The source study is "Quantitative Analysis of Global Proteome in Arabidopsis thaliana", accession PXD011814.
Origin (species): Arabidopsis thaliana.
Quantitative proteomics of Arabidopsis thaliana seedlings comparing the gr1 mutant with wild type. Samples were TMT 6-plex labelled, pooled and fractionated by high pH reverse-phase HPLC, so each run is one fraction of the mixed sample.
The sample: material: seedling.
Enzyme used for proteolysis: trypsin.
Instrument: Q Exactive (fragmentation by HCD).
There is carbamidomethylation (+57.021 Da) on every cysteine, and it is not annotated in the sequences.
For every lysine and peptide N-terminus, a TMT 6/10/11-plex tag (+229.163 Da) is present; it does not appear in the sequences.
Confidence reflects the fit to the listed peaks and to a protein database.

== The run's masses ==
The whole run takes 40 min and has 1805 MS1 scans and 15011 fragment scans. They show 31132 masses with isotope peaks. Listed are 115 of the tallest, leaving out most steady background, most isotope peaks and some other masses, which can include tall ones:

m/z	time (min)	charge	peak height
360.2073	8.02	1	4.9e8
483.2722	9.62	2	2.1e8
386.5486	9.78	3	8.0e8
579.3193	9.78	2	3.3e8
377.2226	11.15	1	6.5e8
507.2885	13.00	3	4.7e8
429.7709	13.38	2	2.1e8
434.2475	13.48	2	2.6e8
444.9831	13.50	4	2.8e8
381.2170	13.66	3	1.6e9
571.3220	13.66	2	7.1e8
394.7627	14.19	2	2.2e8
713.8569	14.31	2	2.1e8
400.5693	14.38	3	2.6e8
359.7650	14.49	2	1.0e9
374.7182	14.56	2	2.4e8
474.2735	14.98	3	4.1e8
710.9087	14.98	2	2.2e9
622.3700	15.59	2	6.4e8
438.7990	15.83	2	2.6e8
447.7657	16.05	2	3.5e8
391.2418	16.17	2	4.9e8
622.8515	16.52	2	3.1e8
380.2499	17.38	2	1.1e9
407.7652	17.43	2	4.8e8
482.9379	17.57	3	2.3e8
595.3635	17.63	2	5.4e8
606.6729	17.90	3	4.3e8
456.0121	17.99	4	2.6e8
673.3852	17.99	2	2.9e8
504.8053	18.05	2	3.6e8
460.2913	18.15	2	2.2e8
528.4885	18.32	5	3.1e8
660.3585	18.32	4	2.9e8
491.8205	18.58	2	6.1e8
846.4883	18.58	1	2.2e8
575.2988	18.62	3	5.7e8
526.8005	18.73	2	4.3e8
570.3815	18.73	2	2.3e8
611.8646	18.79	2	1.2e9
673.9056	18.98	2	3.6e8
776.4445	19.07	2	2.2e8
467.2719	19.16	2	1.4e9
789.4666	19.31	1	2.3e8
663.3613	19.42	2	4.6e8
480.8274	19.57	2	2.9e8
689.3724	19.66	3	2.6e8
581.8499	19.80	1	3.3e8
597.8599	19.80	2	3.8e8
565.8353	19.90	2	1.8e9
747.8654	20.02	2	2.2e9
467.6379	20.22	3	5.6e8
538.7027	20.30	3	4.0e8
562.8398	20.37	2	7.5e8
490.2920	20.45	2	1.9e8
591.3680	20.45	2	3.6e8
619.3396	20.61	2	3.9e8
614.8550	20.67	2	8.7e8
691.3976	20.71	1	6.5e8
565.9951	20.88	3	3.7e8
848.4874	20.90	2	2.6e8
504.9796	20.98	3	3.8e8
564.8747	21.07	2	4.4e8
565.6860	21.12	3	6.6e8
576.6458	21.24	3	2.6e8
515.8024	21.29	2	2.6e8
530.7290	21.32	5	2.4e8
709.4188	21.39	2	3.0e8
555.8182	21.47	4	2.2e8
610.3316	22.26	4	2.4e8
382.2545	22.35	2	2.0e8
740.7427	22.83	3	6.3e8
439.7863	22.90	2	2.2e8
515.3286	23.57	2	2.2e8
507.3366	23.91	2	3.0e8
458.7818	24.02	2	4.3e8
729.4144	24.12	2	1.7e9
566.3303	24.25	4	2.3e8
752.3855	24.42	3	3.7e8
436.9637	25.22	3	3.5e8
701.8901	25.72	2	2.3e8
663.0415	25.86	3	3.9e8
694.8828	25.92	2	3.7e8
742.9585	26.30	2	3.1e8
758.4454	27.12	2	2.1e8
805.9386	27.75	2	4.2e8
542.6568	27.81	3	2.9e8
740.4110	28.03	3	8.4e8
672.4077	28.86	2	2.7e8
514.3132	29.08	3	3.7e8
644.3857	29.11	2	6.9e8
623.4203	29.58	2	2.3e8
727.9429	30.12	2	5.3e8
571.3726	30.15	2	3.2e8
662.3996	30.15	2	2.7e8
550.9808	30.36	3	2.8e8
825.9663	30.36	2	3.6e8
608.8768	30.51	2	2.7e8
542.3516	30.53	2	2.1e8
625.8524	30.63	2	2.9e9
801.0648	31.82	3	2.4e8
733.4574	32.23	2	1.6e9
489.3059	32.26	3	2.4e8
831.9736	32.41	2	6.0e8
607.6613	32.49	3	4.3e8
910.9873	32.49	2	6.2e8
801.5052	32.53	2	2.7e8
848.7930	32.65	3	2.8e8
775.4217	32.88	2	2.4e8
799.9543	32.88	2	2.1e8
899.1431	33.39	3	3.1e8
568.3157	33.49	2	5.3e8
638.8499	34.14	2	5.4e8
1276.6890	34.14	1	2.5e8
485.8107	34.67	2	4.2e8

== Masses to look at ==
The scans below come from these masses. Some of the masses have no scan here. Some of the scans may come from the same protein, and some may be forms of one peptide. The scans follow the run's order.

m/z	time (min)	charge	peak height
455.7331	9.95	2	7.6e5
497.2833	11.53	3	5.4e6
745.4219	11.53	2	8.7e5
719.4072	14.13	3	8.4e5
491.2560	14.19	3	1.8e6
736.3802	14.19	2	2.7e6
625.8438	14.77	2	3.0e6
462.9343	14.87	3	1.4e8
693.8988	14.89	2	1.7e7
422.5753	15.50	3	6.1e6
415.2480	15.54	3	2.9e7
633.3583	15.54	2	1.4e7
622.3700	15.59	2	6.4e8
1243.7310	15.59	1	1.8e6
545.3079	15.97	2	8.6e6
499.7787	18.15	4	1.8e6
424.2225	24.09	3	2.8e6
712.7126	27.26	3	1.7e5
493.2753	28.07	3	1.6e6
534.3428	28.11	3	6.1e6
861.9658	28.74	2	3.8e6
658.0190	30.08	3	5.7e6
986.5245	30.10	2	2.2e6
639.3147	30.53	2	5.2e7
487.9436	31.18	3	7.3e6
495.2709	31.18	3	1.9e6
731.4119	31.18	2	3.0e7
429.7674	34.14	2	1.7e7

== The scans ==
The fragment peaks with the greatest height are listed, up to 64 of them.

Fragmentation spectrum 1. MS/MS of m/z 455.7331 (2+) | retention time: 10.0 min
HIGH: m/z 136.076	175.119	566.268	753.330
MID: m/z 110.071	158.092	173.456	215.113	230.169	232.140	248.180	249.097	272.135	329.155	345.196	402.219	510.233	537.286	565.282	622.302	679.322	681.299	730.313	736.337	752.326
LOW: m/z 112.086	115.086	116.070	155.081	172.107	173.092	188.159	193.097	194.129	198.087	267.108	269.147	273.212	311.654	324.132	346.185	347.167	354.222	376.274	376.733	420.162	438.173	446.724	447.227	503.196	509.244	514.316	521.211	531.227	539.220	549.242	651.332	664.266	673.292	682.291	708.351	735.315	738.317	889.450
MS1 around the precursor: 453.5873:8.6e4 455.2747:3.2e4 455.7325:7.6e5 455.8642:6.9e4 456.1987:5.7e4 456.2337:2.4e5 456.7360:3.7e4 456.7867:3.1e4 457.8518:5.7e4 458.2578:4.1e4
Peak assignments: y(1) at 175.119, y(2) at 232.140, y(4) at 346.185, y(5) at 509.244, y(6) at 566.268, b(1) at 345.196, b(2) at 402.219, b(3) at 565.282, b(4) at 622.302, b(5) at 679.322, b(6) at 736.337, y(1)-NH3 at 158.092, y(2)-NH3 at 215.113, y(3)-NH3 at 272.135, y(4)-NH3 at 329.155, y(6)-NH3 at 549.242, a(3) at 537.286, a(5) at 651.332, a(6) at 708.351, p-H2O++ at 446.724, imm(R-NH3) at 112.086, imm(Y) at 136.076, tag ion at 230.169, p-H2O++ isotope at 447.227
Peptide candidates:
1. DGYGGGR - 0.99

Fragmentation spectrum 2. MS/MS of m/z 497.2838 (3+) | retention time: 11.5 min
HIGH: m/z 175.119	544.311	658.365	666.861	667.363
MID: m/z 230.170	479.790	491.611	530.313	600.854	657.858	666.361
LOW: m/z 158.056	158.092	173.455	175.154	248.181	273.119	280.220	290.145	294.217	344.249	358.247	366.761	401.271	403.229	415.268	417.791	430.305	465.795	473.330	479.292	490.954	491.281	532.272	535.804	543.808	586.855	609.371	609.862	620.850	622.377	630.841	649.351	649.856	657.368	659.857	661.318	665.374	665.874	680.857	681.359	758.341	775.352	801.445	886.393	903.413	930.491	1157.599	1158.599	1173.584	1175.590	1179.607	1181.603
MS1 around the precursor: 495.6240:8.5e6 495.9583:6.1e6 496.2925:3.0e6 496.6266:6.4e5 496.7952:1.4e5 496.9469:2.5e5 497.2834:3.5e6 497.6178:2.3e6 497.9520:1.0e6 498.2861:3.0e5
Peak assignments: y(1) at 175.119, y(2) at 290.145, y(3) at 403.229, y(4) at 532.272, y(5) at 661.318, y(6) at 775.352, y(7) at 903.413, b(1)++ at 294.217, b(2)++ at 358.247, b(3)++ at 415.268, b(4)++ at 479.790, b(5)++ at 544.311, b(6)++ at 600.854, b(7)++ at 658.365, y(1)-NH3 at 158.092, y(2)-NH3 at 273.119, y(7)-NH3 at 886.393, b(7)-NH3++ at 649.856, p-H2O+++ at 491.281, p-NH3+++ at 491.611, tag ion at 230.170
Peptide candidates:
1. KQNEELDR - 0.99

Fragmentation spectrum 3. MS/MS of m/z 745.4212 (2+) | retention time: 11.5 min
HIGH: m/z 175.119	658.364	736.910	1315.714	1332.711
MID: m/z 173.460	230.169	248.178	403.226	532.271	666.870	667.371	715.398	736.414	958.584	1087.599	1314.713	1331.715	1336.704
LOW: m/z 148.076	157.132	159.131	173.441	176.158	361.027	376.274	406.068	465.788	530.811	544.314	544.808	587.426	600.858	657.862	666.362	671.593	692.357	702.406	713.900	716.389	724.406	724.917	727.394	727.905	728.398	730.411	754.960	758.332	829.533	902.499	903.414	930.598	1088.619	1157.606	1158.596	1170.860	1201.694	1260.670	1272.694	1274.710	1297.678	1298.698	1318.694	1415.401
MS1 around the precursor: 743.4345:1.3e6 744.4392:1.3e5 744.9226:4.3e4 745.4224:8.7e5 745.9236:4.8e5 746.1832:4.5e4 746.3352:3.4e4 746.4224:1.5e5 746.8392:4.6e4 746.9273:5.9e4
Same neutral mass as scan 2, in a different charge state and at about the same time. Recurring here: scan 2's b(5)++, b(6)++, b(7)++, y(1), y(3), y(4) and y(7).
Peak assignments: y(1) at 175.119, y(3) at 403.226, y(4) at 532.271, y(7) at 903.414, b(1) at 587.426, b(3) at 829.533, b(4) at 958.584, b(5) at 1087.599, b(5)++ at 544.314, b(6)++ at 600.858, b(7) at 1315.714, b(7)++ at 658.364, y(6)-NH3 at 758.332, b(7)-NH3 at 1298.698, p-H2O++ at 736.414, p-NH3++ at 736.910, tag ion at 230.169
Peptide candidates:
1. KQNEELDR - 0.95

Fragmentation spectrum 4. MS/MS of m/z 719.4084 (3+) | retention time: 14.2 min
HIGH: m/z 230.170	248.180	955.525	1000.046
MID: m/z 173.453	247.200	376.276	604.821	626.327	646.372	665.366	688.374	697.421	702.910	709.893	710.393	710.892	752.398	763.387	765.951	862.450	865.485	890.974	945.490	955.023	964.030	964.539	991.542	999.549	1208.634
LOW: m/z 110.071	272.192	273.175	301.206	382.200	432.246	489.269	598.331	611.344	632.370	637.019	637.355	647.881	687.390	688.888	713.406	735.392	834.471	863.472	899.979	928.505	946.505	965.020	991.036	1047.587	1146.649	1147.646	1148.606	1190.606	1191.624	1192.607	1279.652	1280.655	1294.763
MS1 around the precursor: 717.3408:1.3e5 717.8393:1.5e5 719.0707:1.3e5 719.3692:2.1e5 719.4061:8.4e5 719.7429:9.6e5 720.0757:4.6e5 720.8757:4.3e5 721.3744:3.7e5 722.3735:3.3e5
Peak assignments: none made
Peptide candidates: not identified

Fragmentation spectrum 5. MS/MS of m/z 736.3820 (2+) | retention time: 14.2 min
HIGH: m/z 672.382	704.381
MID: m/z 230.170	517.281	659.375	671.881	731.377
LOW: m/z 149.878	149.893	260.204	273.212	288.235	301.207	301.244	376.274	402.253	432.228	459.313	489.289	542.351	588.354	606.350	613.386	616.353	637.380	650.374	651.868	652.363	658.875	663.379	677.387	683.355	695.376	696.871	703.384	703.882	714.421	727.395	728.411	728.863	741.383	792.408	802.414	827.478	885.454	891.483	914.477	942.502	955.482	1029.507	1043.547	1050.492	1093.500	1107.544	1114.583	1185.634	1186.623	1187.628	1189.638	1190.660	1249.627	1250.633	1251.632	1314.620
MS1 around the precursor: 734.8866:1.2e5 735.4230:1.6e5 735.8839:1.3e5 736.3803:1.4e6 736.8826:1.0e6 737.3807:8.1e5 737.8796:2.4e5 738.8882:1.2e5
Peak assignments: y(1) at 376.274, y(4) at 741.383, y(6) at 955.482, b(1) at 301.207, b(2) at 402.253, b(3) at 517.281, b(4) at 616.353, b(5) at 731.377, b(6) at 802.414, y(2)-CH4SO at 459.313, y(3)-CH4SO at 606.350, y(4)-CH4SO at 677.387, y(5)-CH4SO at 792.408, y(6)-CH4SO at 891.483, b(7)-CH4SO at 885.454, a(1) at 273.212, a(3) at 489.289, a(4) at 588.354, a(5) at 703.384, p-CH4SO++ at 704.381, tag ion at 230.170
Peptide candidates:
1. ATDVDAM(+15.99)M(+15.99)K - 0.90

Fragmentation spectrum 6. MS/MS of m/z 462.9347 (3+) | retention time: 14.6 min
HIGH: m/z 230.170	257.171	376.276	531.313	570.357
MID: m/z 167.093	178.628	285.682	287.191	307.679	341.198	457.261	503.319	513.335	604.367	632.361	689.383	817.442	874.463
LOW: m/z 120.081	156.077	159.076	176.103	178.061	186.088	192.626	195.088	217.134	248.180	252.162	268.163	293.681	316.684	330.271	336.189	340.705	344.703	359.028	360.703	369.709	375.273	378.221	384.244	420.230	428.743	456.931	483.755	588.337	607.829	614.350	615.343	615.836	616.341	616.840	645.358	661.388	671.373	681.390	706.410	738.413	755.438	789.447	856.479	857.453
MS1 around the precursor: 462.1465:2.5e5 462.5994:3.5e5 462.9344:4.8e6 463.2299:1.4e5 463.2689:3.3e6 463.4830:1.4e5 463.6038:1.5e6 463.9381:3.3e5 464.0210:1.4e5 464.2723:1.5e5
Peak assignments: y(1) at 376.276, y(2) at 513.335, y(2)++ at 257.171, y(3) at 570.357, y(3)++ at 285.682, y(5) at 755.438, y(5)++ at 378.221, y(6) at 856.479, y(6)++ at 428.743, b(1) at 287.191, b(2) at 384.244, b(3) at 531.313, b(4) at 632.361, b(5) at 689.383, b(6) at 817.442, b(7) at 874.463, y(4)-NH3 at 681.390, y(4)-NH3++ at 341.198, y(5)-NH3 at 738.413, y(5)-NH3++ at 369.709, y(6)-NH3++ at 420.230, b(4)-H2O at 614.350, b(5)-H2O at 671.373, a(3) at 503.319, a(4) at 604.367, a(5) at 661.388, a(6) at 789.447, p-H2O+++ at 456.931, p-NH3+++ at 457.261, internal TG at 159.076, internal GH-CO at 167.093, internal GQ at 186.088, internal GH at 195.088, imm(F) at 120.081, tag ion at 230.170
Peptide candidates:
1. GPFTGQGHK - 0.99

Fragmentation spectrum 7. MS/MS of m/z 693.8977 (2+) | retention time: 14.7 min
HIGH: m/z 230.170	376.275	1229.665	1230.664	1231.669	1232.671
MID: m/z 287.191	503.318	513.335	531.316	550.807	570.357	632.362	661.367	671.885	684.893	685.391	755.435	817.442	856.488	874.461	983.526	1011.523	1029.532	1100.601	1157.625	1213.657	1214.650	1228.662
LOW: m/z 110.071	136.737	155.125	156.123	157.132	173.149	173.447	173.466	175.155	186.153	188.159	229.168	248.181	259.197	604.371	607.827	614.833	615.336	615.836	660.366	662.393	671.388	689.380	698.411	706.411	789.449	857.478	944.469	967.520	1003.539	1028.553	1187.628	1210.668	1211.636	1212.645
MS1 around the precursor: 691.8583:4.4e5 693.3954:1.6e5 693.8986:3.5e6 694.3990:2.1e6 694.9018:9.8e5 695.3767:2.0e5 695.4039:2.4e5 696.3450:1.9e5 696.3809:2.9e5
Same neutral mass as scan 6, in a different charge state and at about the same time. Recurring here: that scan's b(5), b(6), b(7), y(1), y(2), y(3), y(5) and y(6).
Peak assignments: y(1) at 376.275, y(2) at 513.335, y(3) at 570.357, y(4) at 698.411, y(5) at 755.435, y(6) at 856.488, y(7) at 1003.539, y(8) at 1100.601, y(8)++ at 550.807, b(1) at 287.191, b(3) at 531.316, b(4) at 632.362, b(5) at 689.380, b(6) at 817.442, b(7) at 874.461, b(8) at 1011.523, a(1) at 259.197, a(3) at 503.318, a(6) at 789.449, a(8) at 983.526, p-H2O++ at 684.893, p-NH3++ at 685.391, imm(H) at 110.071, tag ion at 230.170
Peptide candidates:
1. GPFTGQGHK - 0.99

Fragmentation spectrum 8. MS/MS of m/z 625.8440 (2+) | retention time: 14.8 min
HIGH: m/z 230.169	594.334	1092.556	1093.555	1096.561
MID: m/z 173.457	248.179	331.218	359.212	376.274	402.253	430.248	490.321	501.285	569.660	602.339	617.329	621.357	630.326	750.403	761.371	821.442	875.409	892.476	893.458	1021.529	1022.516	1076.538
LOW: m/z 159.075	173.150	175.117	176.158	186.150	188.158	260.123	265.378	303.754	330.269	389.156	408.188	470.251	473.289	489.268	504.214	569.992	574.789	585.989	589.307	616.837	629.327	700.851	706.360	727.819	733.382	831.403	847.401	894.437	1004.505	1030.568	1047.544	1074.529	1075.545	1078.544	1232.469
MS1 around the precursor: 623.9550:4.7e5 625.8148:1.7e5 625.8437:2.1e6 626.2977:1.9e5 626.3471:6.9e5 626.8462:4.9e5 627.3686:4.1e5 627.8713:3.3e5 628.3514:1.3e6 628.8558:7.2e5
Peak assignments: y(1) at 376.274, y(2) at 490.321, y(3) at 621.357, y(4) at 750.403, y(5) at 821.442, y(6) at 892.476, b(1) at 359.212, b(2) at 430.248, b(3) at 501.285, b(4) at 630.326, b(5) at 761.371, b(6) at 875.409, y(4)-NH3 at 733.382, a(1) at 331.218, a(2) at 402.253, a(3) at 473.289, p-H2O++ at 616.837, p-NH3++ at 617.329, tag ion at 230.169
Peptide candidates:
1. EAAEMNK - 0.99

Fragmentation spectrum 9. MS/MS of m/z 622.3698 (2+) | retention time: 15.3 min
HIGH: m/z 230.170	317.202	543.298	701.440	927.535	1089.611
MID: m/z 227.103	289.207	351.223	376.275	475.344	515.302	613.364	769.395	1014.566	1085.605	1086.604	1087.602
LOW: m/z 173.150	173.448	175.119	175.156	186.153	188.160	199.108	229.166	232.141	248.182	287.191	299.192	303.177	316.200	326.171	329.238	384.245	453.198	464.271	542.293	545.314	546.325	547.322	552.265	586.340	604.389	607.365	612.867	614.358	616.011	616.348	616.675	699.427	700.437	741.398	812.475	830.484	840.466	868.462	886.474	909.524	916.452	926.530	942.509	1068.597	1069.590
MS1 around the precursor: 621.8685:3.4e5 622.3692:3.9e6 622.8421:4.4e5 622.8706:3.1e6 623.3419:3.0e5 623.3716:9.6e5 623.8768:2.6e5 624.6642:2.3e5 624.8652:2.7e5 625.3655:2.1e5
Peak assignments: y(1) at 376.275, y(2) at 475.344, y(3) at 604.389, y(4) at 701.440, y(4)++ at 351.223, y(5) at 830.484, y(6) at 927.535, y(6)++ at 464.271, b(1) at 317.202, b(3) at 543.298, b(5) at 769.395, b(6) at 868.462, y(5)-H2O at 812.475, y(6)-H2O at 909.524, a(1) at 289.207, a(3) at 515.302, a(5) at 741.398, a(6) at 840.466, p-H2O++ at 613.364, internal PE-CO at 199.108, internal PE at 227.103, internal PEV at 326.171, internal PEPE at 453.198, internal PEPEV at 552.265, tag ion at 230.170
Peptide candidates:
1. SPEPEVK - 0.99

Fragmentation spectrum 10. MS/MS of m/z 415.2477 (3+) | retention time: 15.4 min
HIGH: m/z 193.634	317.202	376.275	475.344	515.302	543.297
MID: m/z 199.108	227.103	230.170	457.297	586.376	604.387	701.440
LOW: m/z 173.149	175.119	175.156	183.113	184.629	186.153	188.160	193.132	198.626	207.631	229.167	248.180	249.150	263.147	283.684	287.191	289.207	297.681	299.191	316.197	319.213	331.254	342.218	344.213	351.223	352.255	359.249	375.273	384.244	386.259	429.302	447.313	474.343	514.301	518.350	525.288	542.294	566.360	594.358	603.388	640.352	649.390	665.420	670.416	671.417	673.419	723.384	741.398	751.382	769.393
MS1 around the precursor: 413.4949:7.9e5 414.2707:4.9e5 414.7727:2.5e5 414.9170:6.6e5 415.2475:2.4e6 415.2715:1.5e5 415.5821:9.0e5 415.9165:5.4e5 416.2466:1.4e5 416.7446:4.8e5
Same neutral mass as scan 9, at another charge and at about the same time. Shared peaks include scan 9's b(1), b(3), b(5), y(1), y(2), y(3), y(4) and y(4)++.
Peak assignments: y(1) at 376.275, y(2) at 475.344, y(3) at 604.387, y(4) at 701.440, y(4)++ at 351.223, b(1) at 317.202, b(3) at 543.297, b(4) at 640.352, b(5) at 769.393, y(1)-NH3 at 359.249, y(3)-H2O at 586.376, y(4)-H2O++ at 342.218, b(3)-H2O at 525.288, b(5)-H2O at 751.382, a(1) at 289.207, a(2) at 386.259, a(3) at 515.302, a(5) at 741.398, internal PE-CO at 199.108, internal PE at 227.103, tag ion at 230.170
Peptide candidates:
1. SPEPEVK - 0.98

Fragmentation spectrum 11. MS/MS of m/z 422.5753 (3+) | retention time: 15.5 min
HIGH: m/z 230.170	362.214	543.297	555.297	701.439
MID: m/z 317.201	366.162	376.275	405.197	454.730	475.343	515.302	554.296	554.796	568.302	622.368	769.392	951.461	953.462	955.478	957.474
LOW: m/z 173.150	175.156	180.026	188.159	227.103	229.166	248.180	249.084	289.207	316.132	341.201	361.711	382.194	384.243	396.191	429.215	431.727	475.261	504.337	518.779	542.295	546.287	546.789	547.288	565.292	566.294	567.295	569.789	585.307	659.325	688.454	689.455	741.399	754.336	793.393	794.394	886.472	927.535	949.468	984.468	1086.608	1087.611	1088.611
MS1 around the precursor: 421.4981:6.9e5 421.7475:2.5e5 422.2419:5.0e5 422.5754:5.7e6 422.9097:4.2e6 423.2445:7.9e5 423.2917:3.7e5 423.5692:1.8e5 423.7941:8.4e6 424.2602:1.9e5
Against scan 9, the neutral mass is about 21.98 Da heavier. The peaks in common include that scan's b(1), b(3), y(1) and y(2). Shifted by that mass, divided by the ion's charge: that scan's y(4)++ to 362.214, y(6)++ to 475.261.
Peak assignments: y(1) at 376.275, y(2) at 475.343, y(4)++ at 362.214, y(6)++ at 475.261, b(1) at 317.201, b(3) at 543.297, a(1) at 289.207, a(3) at 515.302, tag ion at 230.170
Peptide candidates:
1. SPEPEVK and a sodium ion in place of a proton (+21.982 Da), position not fixed by the fragments - 0.90

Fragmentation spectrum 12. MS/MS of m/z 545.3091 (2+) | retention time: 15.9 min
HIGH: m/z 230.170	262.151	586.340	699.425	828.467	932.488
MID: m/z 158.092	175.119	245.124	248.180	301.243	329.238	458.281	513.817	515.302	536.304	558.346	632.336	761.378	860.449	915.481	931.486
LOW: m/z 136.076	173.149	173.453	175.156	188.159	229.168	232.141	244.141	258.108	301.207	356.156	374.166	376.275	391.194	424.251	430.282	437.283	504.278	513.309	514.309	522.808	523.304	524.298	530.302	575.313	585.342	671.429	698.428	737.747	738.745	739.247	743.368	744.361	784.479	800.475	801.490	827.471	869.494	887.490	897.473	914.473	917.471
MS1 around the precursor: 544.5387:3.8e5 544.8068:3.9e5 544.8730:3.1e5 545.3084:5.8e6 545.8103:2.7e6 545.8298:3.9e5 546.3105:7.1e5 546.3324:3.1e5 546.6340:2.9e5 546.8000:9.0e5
Peak assignments: y(1) at 175.119, y(2) at 262.151, y(3) at 391.194, y(4) at 504.278, y(5) at 575.313, y(6) at 632.336, y(7) at 761.378, b(1) at 329.238, b(2) at 458.281, b(3) at 515.302, b(4) at 586.340, b(5) at 699.425, b(6) at 828.467, y(1)-NH3 at 158.092, y(2)-H2O at 244.141, y(2)-NH3 at 245.124, y(3)-NH3 at 374.166, y(7)-H2O at 743.368, a(1) at 301.243, a(2) at 430.282, a(4) at 558.346, a(5) at 671.429, a(6) at 800.475, p-H2O++ at 536.304, internal EGA at 258.108, tag ion at 230.170
Peptide candidates:
1. VEGAIESR - 0.99

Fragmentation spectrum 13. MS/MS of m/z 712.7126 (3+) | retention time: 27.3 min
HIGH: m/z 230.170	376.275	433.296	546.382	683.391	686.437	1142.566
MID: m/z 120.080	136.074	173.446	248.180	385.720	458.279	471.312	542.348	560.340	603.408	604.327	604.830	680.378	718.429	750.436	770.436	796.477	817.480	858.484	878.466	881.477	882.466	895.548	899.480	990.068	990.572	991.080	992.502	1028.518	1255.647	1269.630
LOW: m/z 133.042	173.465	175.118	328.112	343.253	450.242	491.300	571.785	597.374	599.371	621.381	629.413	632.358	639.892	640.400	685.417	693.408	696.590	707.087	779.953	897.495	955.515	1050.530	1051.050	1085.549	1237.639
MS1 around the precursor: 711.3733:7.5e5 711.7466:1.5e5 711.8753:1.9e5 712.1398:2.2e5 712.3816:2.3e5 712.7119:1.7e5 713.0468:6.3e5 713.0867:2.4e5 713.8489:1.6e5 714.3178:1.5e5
Peak assignments: y(1) at 376.275, y(2) at 433.296, y(3) at 546.382, y(5) at 750.436, y(6) at 881.477, y(10) at 1237.639, b(1) at 343.253, b(2) at 471.312, b(3) at 542.348, b(4) at 599.371, b(6) at 770.436, b(7) at 899.480, b(8) at 1028.518, b(9) at 1085.549, b(10) at 1142.566, b(11) at 1255.647, y(4)-CH4SO at 629.413, y(5)-CH4SO at 686.437, y(6)-CH4SO at 817.480, tag ion at 230.170
Peptide candidates:
1. LQAGNGEEGGLMGM(+15.99)LGK - 0.99

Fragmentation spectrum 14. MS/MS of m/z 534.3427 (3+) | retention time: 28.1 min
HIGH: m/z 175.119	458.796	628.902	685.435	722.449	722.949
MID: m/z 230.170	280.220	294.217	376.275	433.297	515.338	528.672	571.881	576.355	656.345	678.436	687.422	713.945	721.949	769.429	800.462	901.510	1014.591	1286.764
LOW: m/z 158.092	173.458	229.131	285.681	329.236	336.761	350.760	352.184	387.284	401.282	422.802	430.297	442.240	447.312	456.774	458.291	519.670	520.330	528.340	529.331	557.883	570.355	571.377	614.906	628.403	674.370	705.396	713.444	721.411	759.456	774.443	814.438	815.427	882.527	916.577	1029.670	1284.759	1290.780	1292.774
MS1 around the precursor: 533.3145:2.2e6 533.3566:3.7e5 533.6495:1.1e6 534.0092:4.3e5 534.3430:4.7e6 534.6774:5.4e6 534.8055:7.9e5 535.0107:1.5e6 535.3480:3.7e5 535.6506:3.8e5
Peak assignments: y(1) at 175.119, y(6) at 685.435, y(7) at 800.462, y(8) at 901.510, y(9) at 1014.591, b(1)++ at 294.217, b(2)++ at 350.760, b(3)++ at 401.282, b(4) at 916.577, b(4)++ at 458.796, b(5) at 1029.670, b(5)++ at 515.338, b(6)++ at 571.881, b(7)++ at 628.902, b(8)++ at 678.436, y(1)-NH3 at 158.092, y(2)-NH3 at 229.131, y(4)-NH3 at 442.240, p-H2O+++ at 528.340, p-NH3+++ at 528.672, tag ion at 230.170
Peptide candidates:
1. KLTDLLNVAR - 0.99

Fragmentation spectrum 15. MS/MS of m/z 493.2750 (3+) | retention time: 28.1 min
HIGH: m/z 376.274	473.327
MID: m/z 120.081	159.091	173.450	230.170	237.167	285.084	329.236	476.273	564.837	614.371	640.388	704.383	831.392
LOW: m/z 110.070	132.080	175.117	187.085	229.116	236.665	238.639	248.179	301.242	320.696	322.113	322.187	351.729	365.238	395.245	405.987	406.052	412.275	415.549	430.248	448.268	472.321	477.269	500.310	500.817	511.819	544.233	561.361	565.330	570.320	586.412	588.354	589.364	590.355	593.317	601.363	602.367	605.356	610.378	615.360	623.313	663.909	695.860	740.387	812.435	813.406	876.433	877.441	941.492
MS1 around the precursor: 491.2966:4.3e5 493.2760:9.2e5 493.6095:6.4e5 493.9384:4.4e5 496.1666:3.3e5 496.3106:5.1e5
Peak assignments: y(1) at 376.274, y(2) at 473.327, y(2)++ at 237.167, y(3) at 588.354, b(1) at 329.236, b(2) at 476.273, b(4) at 704.383, b(2)-CH4SO at 412.275, b(4)-CH4SO at 640.388, b(6)-CH4SO at 941.492, a(1) at 301.242, a(3) at 561.361, internal LD at 229.116, imm(W) at 159.091, tag ion at 230.170
Peptide candidates:
1. VM(+15.99)LDWDPK - 0.99

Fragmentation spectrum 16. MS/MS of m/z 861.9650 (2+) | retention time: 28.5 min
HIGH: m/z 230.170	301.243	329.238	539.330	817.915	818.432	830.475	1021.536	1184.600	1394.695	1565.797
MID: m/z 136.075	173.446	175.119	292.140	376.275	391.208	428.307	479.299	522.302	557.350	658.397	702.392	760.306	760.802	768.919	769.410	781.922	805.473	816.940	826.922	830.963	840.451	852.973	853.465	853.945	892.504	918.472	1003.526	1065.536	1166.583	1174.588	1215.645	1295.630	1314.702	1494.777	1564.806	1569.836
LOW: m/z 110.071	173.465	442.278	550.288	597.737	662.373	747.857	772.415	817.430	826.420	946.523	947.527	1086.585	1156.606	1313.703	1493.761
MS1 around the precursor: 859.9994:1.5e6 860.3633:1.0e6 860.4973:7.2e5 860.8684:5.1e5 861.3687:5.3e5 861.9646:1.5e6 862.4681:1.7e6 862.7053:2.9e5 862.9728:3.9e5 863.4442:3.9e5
Peak assignments: y(1) at 175.119, y(4) at 442.278, y(5) at 539.330, y(6) at 702.392, y(8) at 918.472, y(9) at 1065.536, y(10) at 1166.583, y(11) at 1295.630, y(12) at 1394.695, b(1) at 329.238, b(2) at 428.307, b(3) at 557.350, b(4) at 658.397, b(5) at 805.473, b(6) at 892.504, b(7) at 1021.536, b(8) at 1184.600, y(5)-NH3 at 522.302, b(7)-H2O at 1003.526, a(1) at 301.243, a(8) at 1156.606, imm(Y) at 136.075, tag ion at 230.170
Peptide candidates:
1. VVETFSEYPPLGR - 0.99

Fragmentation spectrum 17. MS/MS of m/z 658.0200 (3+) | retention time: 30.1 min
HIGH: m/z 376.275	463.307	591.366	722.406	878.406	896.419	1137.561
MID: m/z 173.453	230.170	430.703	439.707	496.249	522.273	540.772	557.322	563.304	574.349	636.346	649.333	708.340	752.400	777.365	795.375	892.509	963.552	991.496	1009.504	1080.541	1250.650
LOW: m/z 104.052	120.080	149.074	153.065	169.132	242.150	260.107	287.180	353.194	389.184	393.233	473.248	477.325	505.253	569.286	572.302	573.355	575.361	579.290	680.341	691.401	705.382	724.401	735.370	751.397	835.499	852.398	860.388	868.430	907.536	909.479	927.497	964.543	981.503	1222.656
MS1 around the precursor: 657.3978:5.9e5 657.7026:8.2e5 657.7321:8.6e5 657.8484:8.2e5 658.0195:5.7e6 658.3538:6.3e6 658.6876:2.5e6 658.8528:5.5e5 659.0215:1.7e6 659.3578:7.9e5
Peak assignments: y(1) at 376.275, y(2) at 463.307, y(3) at 591.366, y(4) at 722.406, y(6) at 892.509, y(7) at 963.552, b(1) at 393.233, b(2) at 522.273, b(4) at 708.340, b(5) at 795.375, b(6) at 896.419, b(7) at 1009.504, b(8) at 1080.541, b(9) at 1137.561, b(10) at 1250.650, y(3)-H2O at 573.355, y(3)-H2O++ at 287.180, y(4)-NH3 at 705.382, y(4)-NH3++ at 353.194, b(5)-H2O at 777.365, b(6)-H2O at 878.406, b(7)-H2O at 991.496, a(4) at 680.341, a(7) at 981.503, a(10) at 1222.656, internal LAG at 242.150, internal MQ at 260.107, imm(M) at 104.052, tag ion at 230.170
Peptide candidates:
1. YEGESTLAGLMQSK - 0.99

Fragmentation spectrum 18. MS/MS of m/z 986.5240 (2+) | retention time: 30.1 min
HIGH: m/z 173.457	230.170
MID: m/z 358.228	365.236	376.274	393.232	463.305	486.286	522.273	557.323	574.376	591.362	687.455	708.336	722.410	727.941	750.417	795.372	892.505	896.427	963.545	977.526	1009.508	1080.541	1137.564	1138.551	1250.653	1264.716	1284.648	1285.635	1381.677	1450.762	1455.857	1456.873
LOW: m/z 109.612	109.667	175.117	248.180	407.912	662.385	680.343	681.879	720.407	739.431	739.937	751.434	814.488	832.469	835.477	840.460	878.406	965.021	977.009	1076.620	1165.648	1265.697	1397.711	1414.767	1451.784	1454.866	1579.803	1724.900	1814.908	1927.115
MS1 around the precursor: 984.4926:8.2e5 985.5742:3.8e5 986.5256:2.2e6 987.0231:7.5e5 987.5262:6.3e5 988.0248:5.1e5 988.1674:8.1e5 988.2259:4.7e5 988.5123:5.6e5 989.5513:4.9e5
Same neutral mass as scan 17, at another charge and at about the same time. Shared peaks include that scan's b(9), b(10), y(1), y(2), y(3), y(4), y(6) and y(7).
Peak assignments: y(1) at 376.274, y(2) at 463.305, y(3) at 591.362, y(4) at 722.410, y(5) at 835.477, y(6) at 892.505, y(7) at 963.545, y(8) at 1076.620, y(10) at 1264.716, y(12) at 1450.762, y(13) at 1579.803, b(1) at 393.232, b(2) at 522.273, b(4) at 708.336, b(5) at 795.372, b(6) at 896.427, b(7) at 1009.508, b(8) at 1080.541, b(9) at 1137.564, b(10) at 1250.653, b(11) at 1381.677, b(6)-H2O at 878.406, a(1) at 365.236, a(4) at 680.343, p-H2O++ at 977.526, tag ion at 230.170
Peptide candidates:
1. YEGESTLAGLMQSK - 0.99

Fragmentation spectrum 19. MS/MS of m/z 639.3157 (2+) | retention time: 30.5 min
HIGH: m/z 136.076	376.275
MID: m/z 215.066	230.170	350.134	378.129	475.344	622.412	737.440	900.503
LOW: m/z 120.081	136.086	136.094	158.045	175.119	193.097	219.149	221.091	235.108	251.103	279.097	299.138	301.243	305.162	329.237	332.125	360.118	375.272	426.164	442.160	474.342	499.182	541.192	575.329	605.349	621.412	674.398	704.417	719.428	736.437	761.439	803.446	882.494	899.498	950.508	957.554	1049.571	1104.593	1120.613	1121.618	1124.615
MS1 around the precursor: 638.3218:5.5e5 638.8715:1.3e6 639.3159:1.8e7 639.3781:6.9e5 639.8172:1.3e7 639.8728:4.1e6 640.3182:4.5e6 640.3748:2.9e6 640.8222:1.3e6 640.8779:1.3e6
Peak assignments: none made
Peptide candidates: no peptide assigned
Part of the spectrum fits: VFEVGPVFR [z=2] - y(1) at 175.119, y(5) at 575.329, b(3) at 605.349, y(6) at 674.398, b(4) at 704.417, b(5) at 761.439, y(7) at 803.446, y(8) at 950.508

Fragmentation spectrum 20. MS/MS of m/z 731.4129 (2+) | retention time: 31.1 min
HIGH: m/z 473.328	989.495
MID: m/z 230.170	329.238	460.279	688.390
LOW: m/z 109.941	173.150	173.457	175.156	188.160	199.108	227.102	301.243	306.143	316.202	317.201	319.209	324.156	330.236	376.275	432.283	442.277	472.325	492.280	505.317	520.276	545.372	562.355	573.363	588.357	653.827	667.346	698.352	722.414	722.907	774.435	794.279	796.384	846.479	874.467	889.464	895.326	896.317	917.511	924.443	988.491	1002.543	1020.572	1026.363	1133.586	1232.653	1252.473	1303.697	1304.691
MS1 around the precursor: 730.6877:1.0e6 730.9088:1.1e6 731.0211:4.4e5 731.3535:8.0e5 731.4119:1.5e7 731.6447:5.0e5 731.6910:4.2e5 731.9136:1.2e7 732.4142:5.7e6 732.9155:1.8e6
Against scan 15, the neutral mass is about 15.99 Da lighter. Recurring here: that scan's b(1), y(1), y(2) and y(3). Shifted by that mass: scan 15's b(2) to 460.279, b(4) to 688.390.
Peak assignments: y(1) at 376.275, y(2) at 473.328, y(3) at 588.357, y(4) at 774.435, y(5) at 889.464, y(6) at 1002.543, y(7) at 1133.586, b(1) at 329.238, b(2) at 460.279, b(3) at 573.363, b(4) at 688.390, b(5) at 874.467, b(6) at 989.495, a(1) at 301.243, a(2) at 432.283, a(3) at 545.372, a(5) at 846.479, tag ion at 230.170
Peptide candidates:
1. VMLDWDPK - 0.99

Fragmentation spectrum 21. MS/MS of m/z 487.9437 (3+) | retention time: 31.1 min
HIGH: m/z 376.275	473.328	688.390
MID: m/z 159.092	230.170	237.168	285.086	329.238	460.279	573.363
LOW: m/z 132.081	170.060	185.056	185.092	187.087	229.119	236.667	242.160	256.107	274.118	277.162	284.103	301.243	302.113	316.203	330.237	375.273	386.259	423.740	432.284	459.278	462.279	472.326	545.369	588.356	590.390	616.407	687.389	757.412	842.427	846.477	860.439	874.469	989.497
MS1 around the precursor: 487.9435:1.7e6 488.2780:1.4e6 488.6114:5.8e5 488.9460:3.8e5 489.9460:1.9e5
The same neutral mass as scan 20, in a different charge state and at about the same time. Recurring here: that scan's b(2), b(3), b(4), b(5), b(6), y(1), y(2) and y(3).
Peak assignments: y(1) at 376.275, y(2) at 473.328, y(2)++ at 237.168, y(3) at 588.356, b(1) at 329.238, b(2) at 460.279, b(3) at 573.363, b(4) at 688.390, b(5) at 874.469, b(6) at 989.497, y(4)-NH3 at 757.412, a(1) at 301.243, a(2) at 432.284, a(3) at 545.369, a(5) at 846.477, internal LD at 229.119, internal DW-CO at 274.118, internal DW at 302.113, imm(W) at 159.092, tag ion at 230.170
Peptide candidates:
1. VMLDWDPK - 0.99

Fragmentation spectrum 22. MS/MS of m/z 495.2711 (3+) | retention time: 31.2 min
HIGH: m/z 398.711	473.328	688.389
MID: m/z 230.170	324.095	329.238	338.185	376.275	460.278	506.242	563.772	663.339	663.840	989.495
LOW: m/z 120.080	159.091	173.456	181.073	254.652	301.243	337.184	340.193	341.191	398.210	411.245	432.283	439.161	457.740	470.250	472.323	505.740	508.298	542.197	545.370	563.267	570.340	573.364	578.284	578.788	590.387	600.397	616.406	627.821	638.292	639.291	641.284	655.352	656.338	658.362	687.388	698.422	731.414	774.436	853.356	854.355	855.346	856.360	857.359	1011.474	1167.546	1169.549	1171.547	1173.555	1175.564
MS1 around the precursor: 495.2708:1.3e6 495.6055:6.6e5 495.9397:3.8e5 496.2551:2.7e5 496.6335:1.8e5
Against scan 20, this peptide measures about 21.98 Da heavier. Shared peaks include scan 20's b(1), b(2), b(3), b(4), y(1) and y(2). Moved by the same mass: scan 20's b(6) to 1011.474.
Peak assignments: y(1) at 376.275, y(2) at 473.328, y(4)++ at 398.711, y(7)++ at 578.284, b(1) at 329.238, b(2) at 460.278, b(3) at 573.364, b(4) at 688.389, b(6) at 1011.474, a(1) at 301.243, a(2) at 432.283, a(3) at 545.370, internal WD(+21.98) at 324.095, imm(W) at 159.091, tag ion at 230.170, y(7)++ isotope at 578.788
Peptide candidates:
1. VMLDWDPK and a sodium ion in place of a proton (+21.982 Da), position not fixed by the fragments - 0.90

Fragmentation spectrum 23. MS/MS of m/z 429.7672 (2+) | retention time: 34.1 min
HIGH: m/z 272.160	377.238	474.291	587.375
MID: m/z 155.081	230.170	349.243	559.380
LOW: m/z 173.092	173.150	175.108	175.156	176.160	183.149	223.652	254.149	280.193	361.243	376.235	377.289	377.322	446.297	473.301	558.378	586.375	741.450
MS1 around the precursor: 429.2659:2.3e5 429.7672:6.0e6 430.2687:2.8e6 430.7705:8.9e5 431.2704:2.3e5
Peak assignments: none made
Peptide candidates: no reliable match

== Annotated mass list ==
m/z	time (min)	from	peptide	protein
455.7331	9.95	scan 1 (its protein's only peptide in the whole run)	DGYGGGR	DNA/RNA-binding protein Alba-like domain-containing protein (A0A178V8F0) (rests on one peptide)
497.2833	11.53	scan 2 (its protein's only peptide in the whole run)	KQNEELDR	T3F20.1 (rests on one peptide)
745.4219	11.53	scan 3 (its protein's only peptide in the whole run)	KQNEELDR	T3F20.1 (rests on one peptide)
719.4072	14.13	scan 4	no label	-
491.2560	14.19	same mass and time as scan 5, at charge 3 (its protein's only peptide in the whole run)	ATDVDAM(+15.99)M(+15.99)K	At1g24360 (rests on one peptide)
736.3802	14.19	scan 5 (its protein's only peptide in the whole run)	ATDVDAM(+15.99)M(+15.99)K	At1g24360 (rests on one peptide)
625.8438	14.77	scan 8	EAAEMNK	A1
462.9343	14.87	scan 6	GPFTGQGHK	psaA
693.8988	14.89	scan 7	GPFTGQGHK	psaA
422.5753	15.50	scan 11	SPEPEVK with a sodium ion in place of a proton (+21.982 Da) (unlocalised)	psaA
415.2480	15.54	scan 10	SPEPEVK	psaA
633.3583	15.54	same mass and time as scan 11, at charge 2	SPEPEVK, carrying a sodium ion in place of a proton (+21.982 Da) at an undetermined site	psaA
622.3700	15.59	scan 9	SPEPEVK	psaA
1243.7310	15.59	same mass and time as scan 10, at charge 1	SPEPEVK	psaA
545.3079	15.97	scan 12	VEGAIESR	AMC4
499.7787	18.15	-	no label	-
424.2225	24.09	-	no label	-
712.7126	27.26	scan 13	LQAGNGEEGGLMGM(+15.99)LGK	AMC4
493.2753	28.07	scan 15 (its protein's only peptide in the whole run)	VM(+15.99)LDWDPK	RPS3B (rests on one peptide)
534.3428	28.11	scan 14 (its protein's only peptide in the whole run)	KLTDLLNVAR	AKR4C8 (rests on one peptide)
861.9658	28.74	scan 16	VVETFSEYPPLGR	A1
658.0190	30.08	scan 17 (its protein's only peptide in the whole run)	YEGESTLAGLMQSK	STN7 (rests on one peptide)
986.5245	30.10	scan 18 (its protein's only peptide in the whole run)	YEGESTLAGLMQSK	STN7 (rests on one peptide)
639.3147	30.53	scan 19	no label	-
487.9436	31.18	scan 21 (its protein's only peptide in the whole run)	VMLDWDPK	RPS3B (rests on one peptide)
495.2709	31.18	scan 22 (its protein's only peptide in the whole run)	VMLDWDPK with a sodium ion in place of a proton (+21.982 Da); the site is not settled	RPS3B (rests on one peptide)
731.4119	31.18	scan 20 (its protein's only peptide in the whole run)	VMLDWDPK	RPS3B (rests on one peptide)
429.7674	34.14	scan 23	no label	-

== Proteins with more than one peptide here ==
- Scans 6, 7, 9, 10 and 11: 2 peptides of Photosystem I P700 chlorophyll a apoprotein A1 (psaA, P56766). These scans cover residues 5-11 and 328-336 of its 750 residues.
- Scans 8 and 16: 2 peptides of Elongation factor 1-alpha 1 (A1, P0DH99). These scans cover residues 45-51 and 399-411 of its 449 residues.
- Scans 12 and 13: 2 peptides of Metacaspase-4 (AMC4, O64517). These scans cover residues 183-190 and 277-293 of its 418 residues.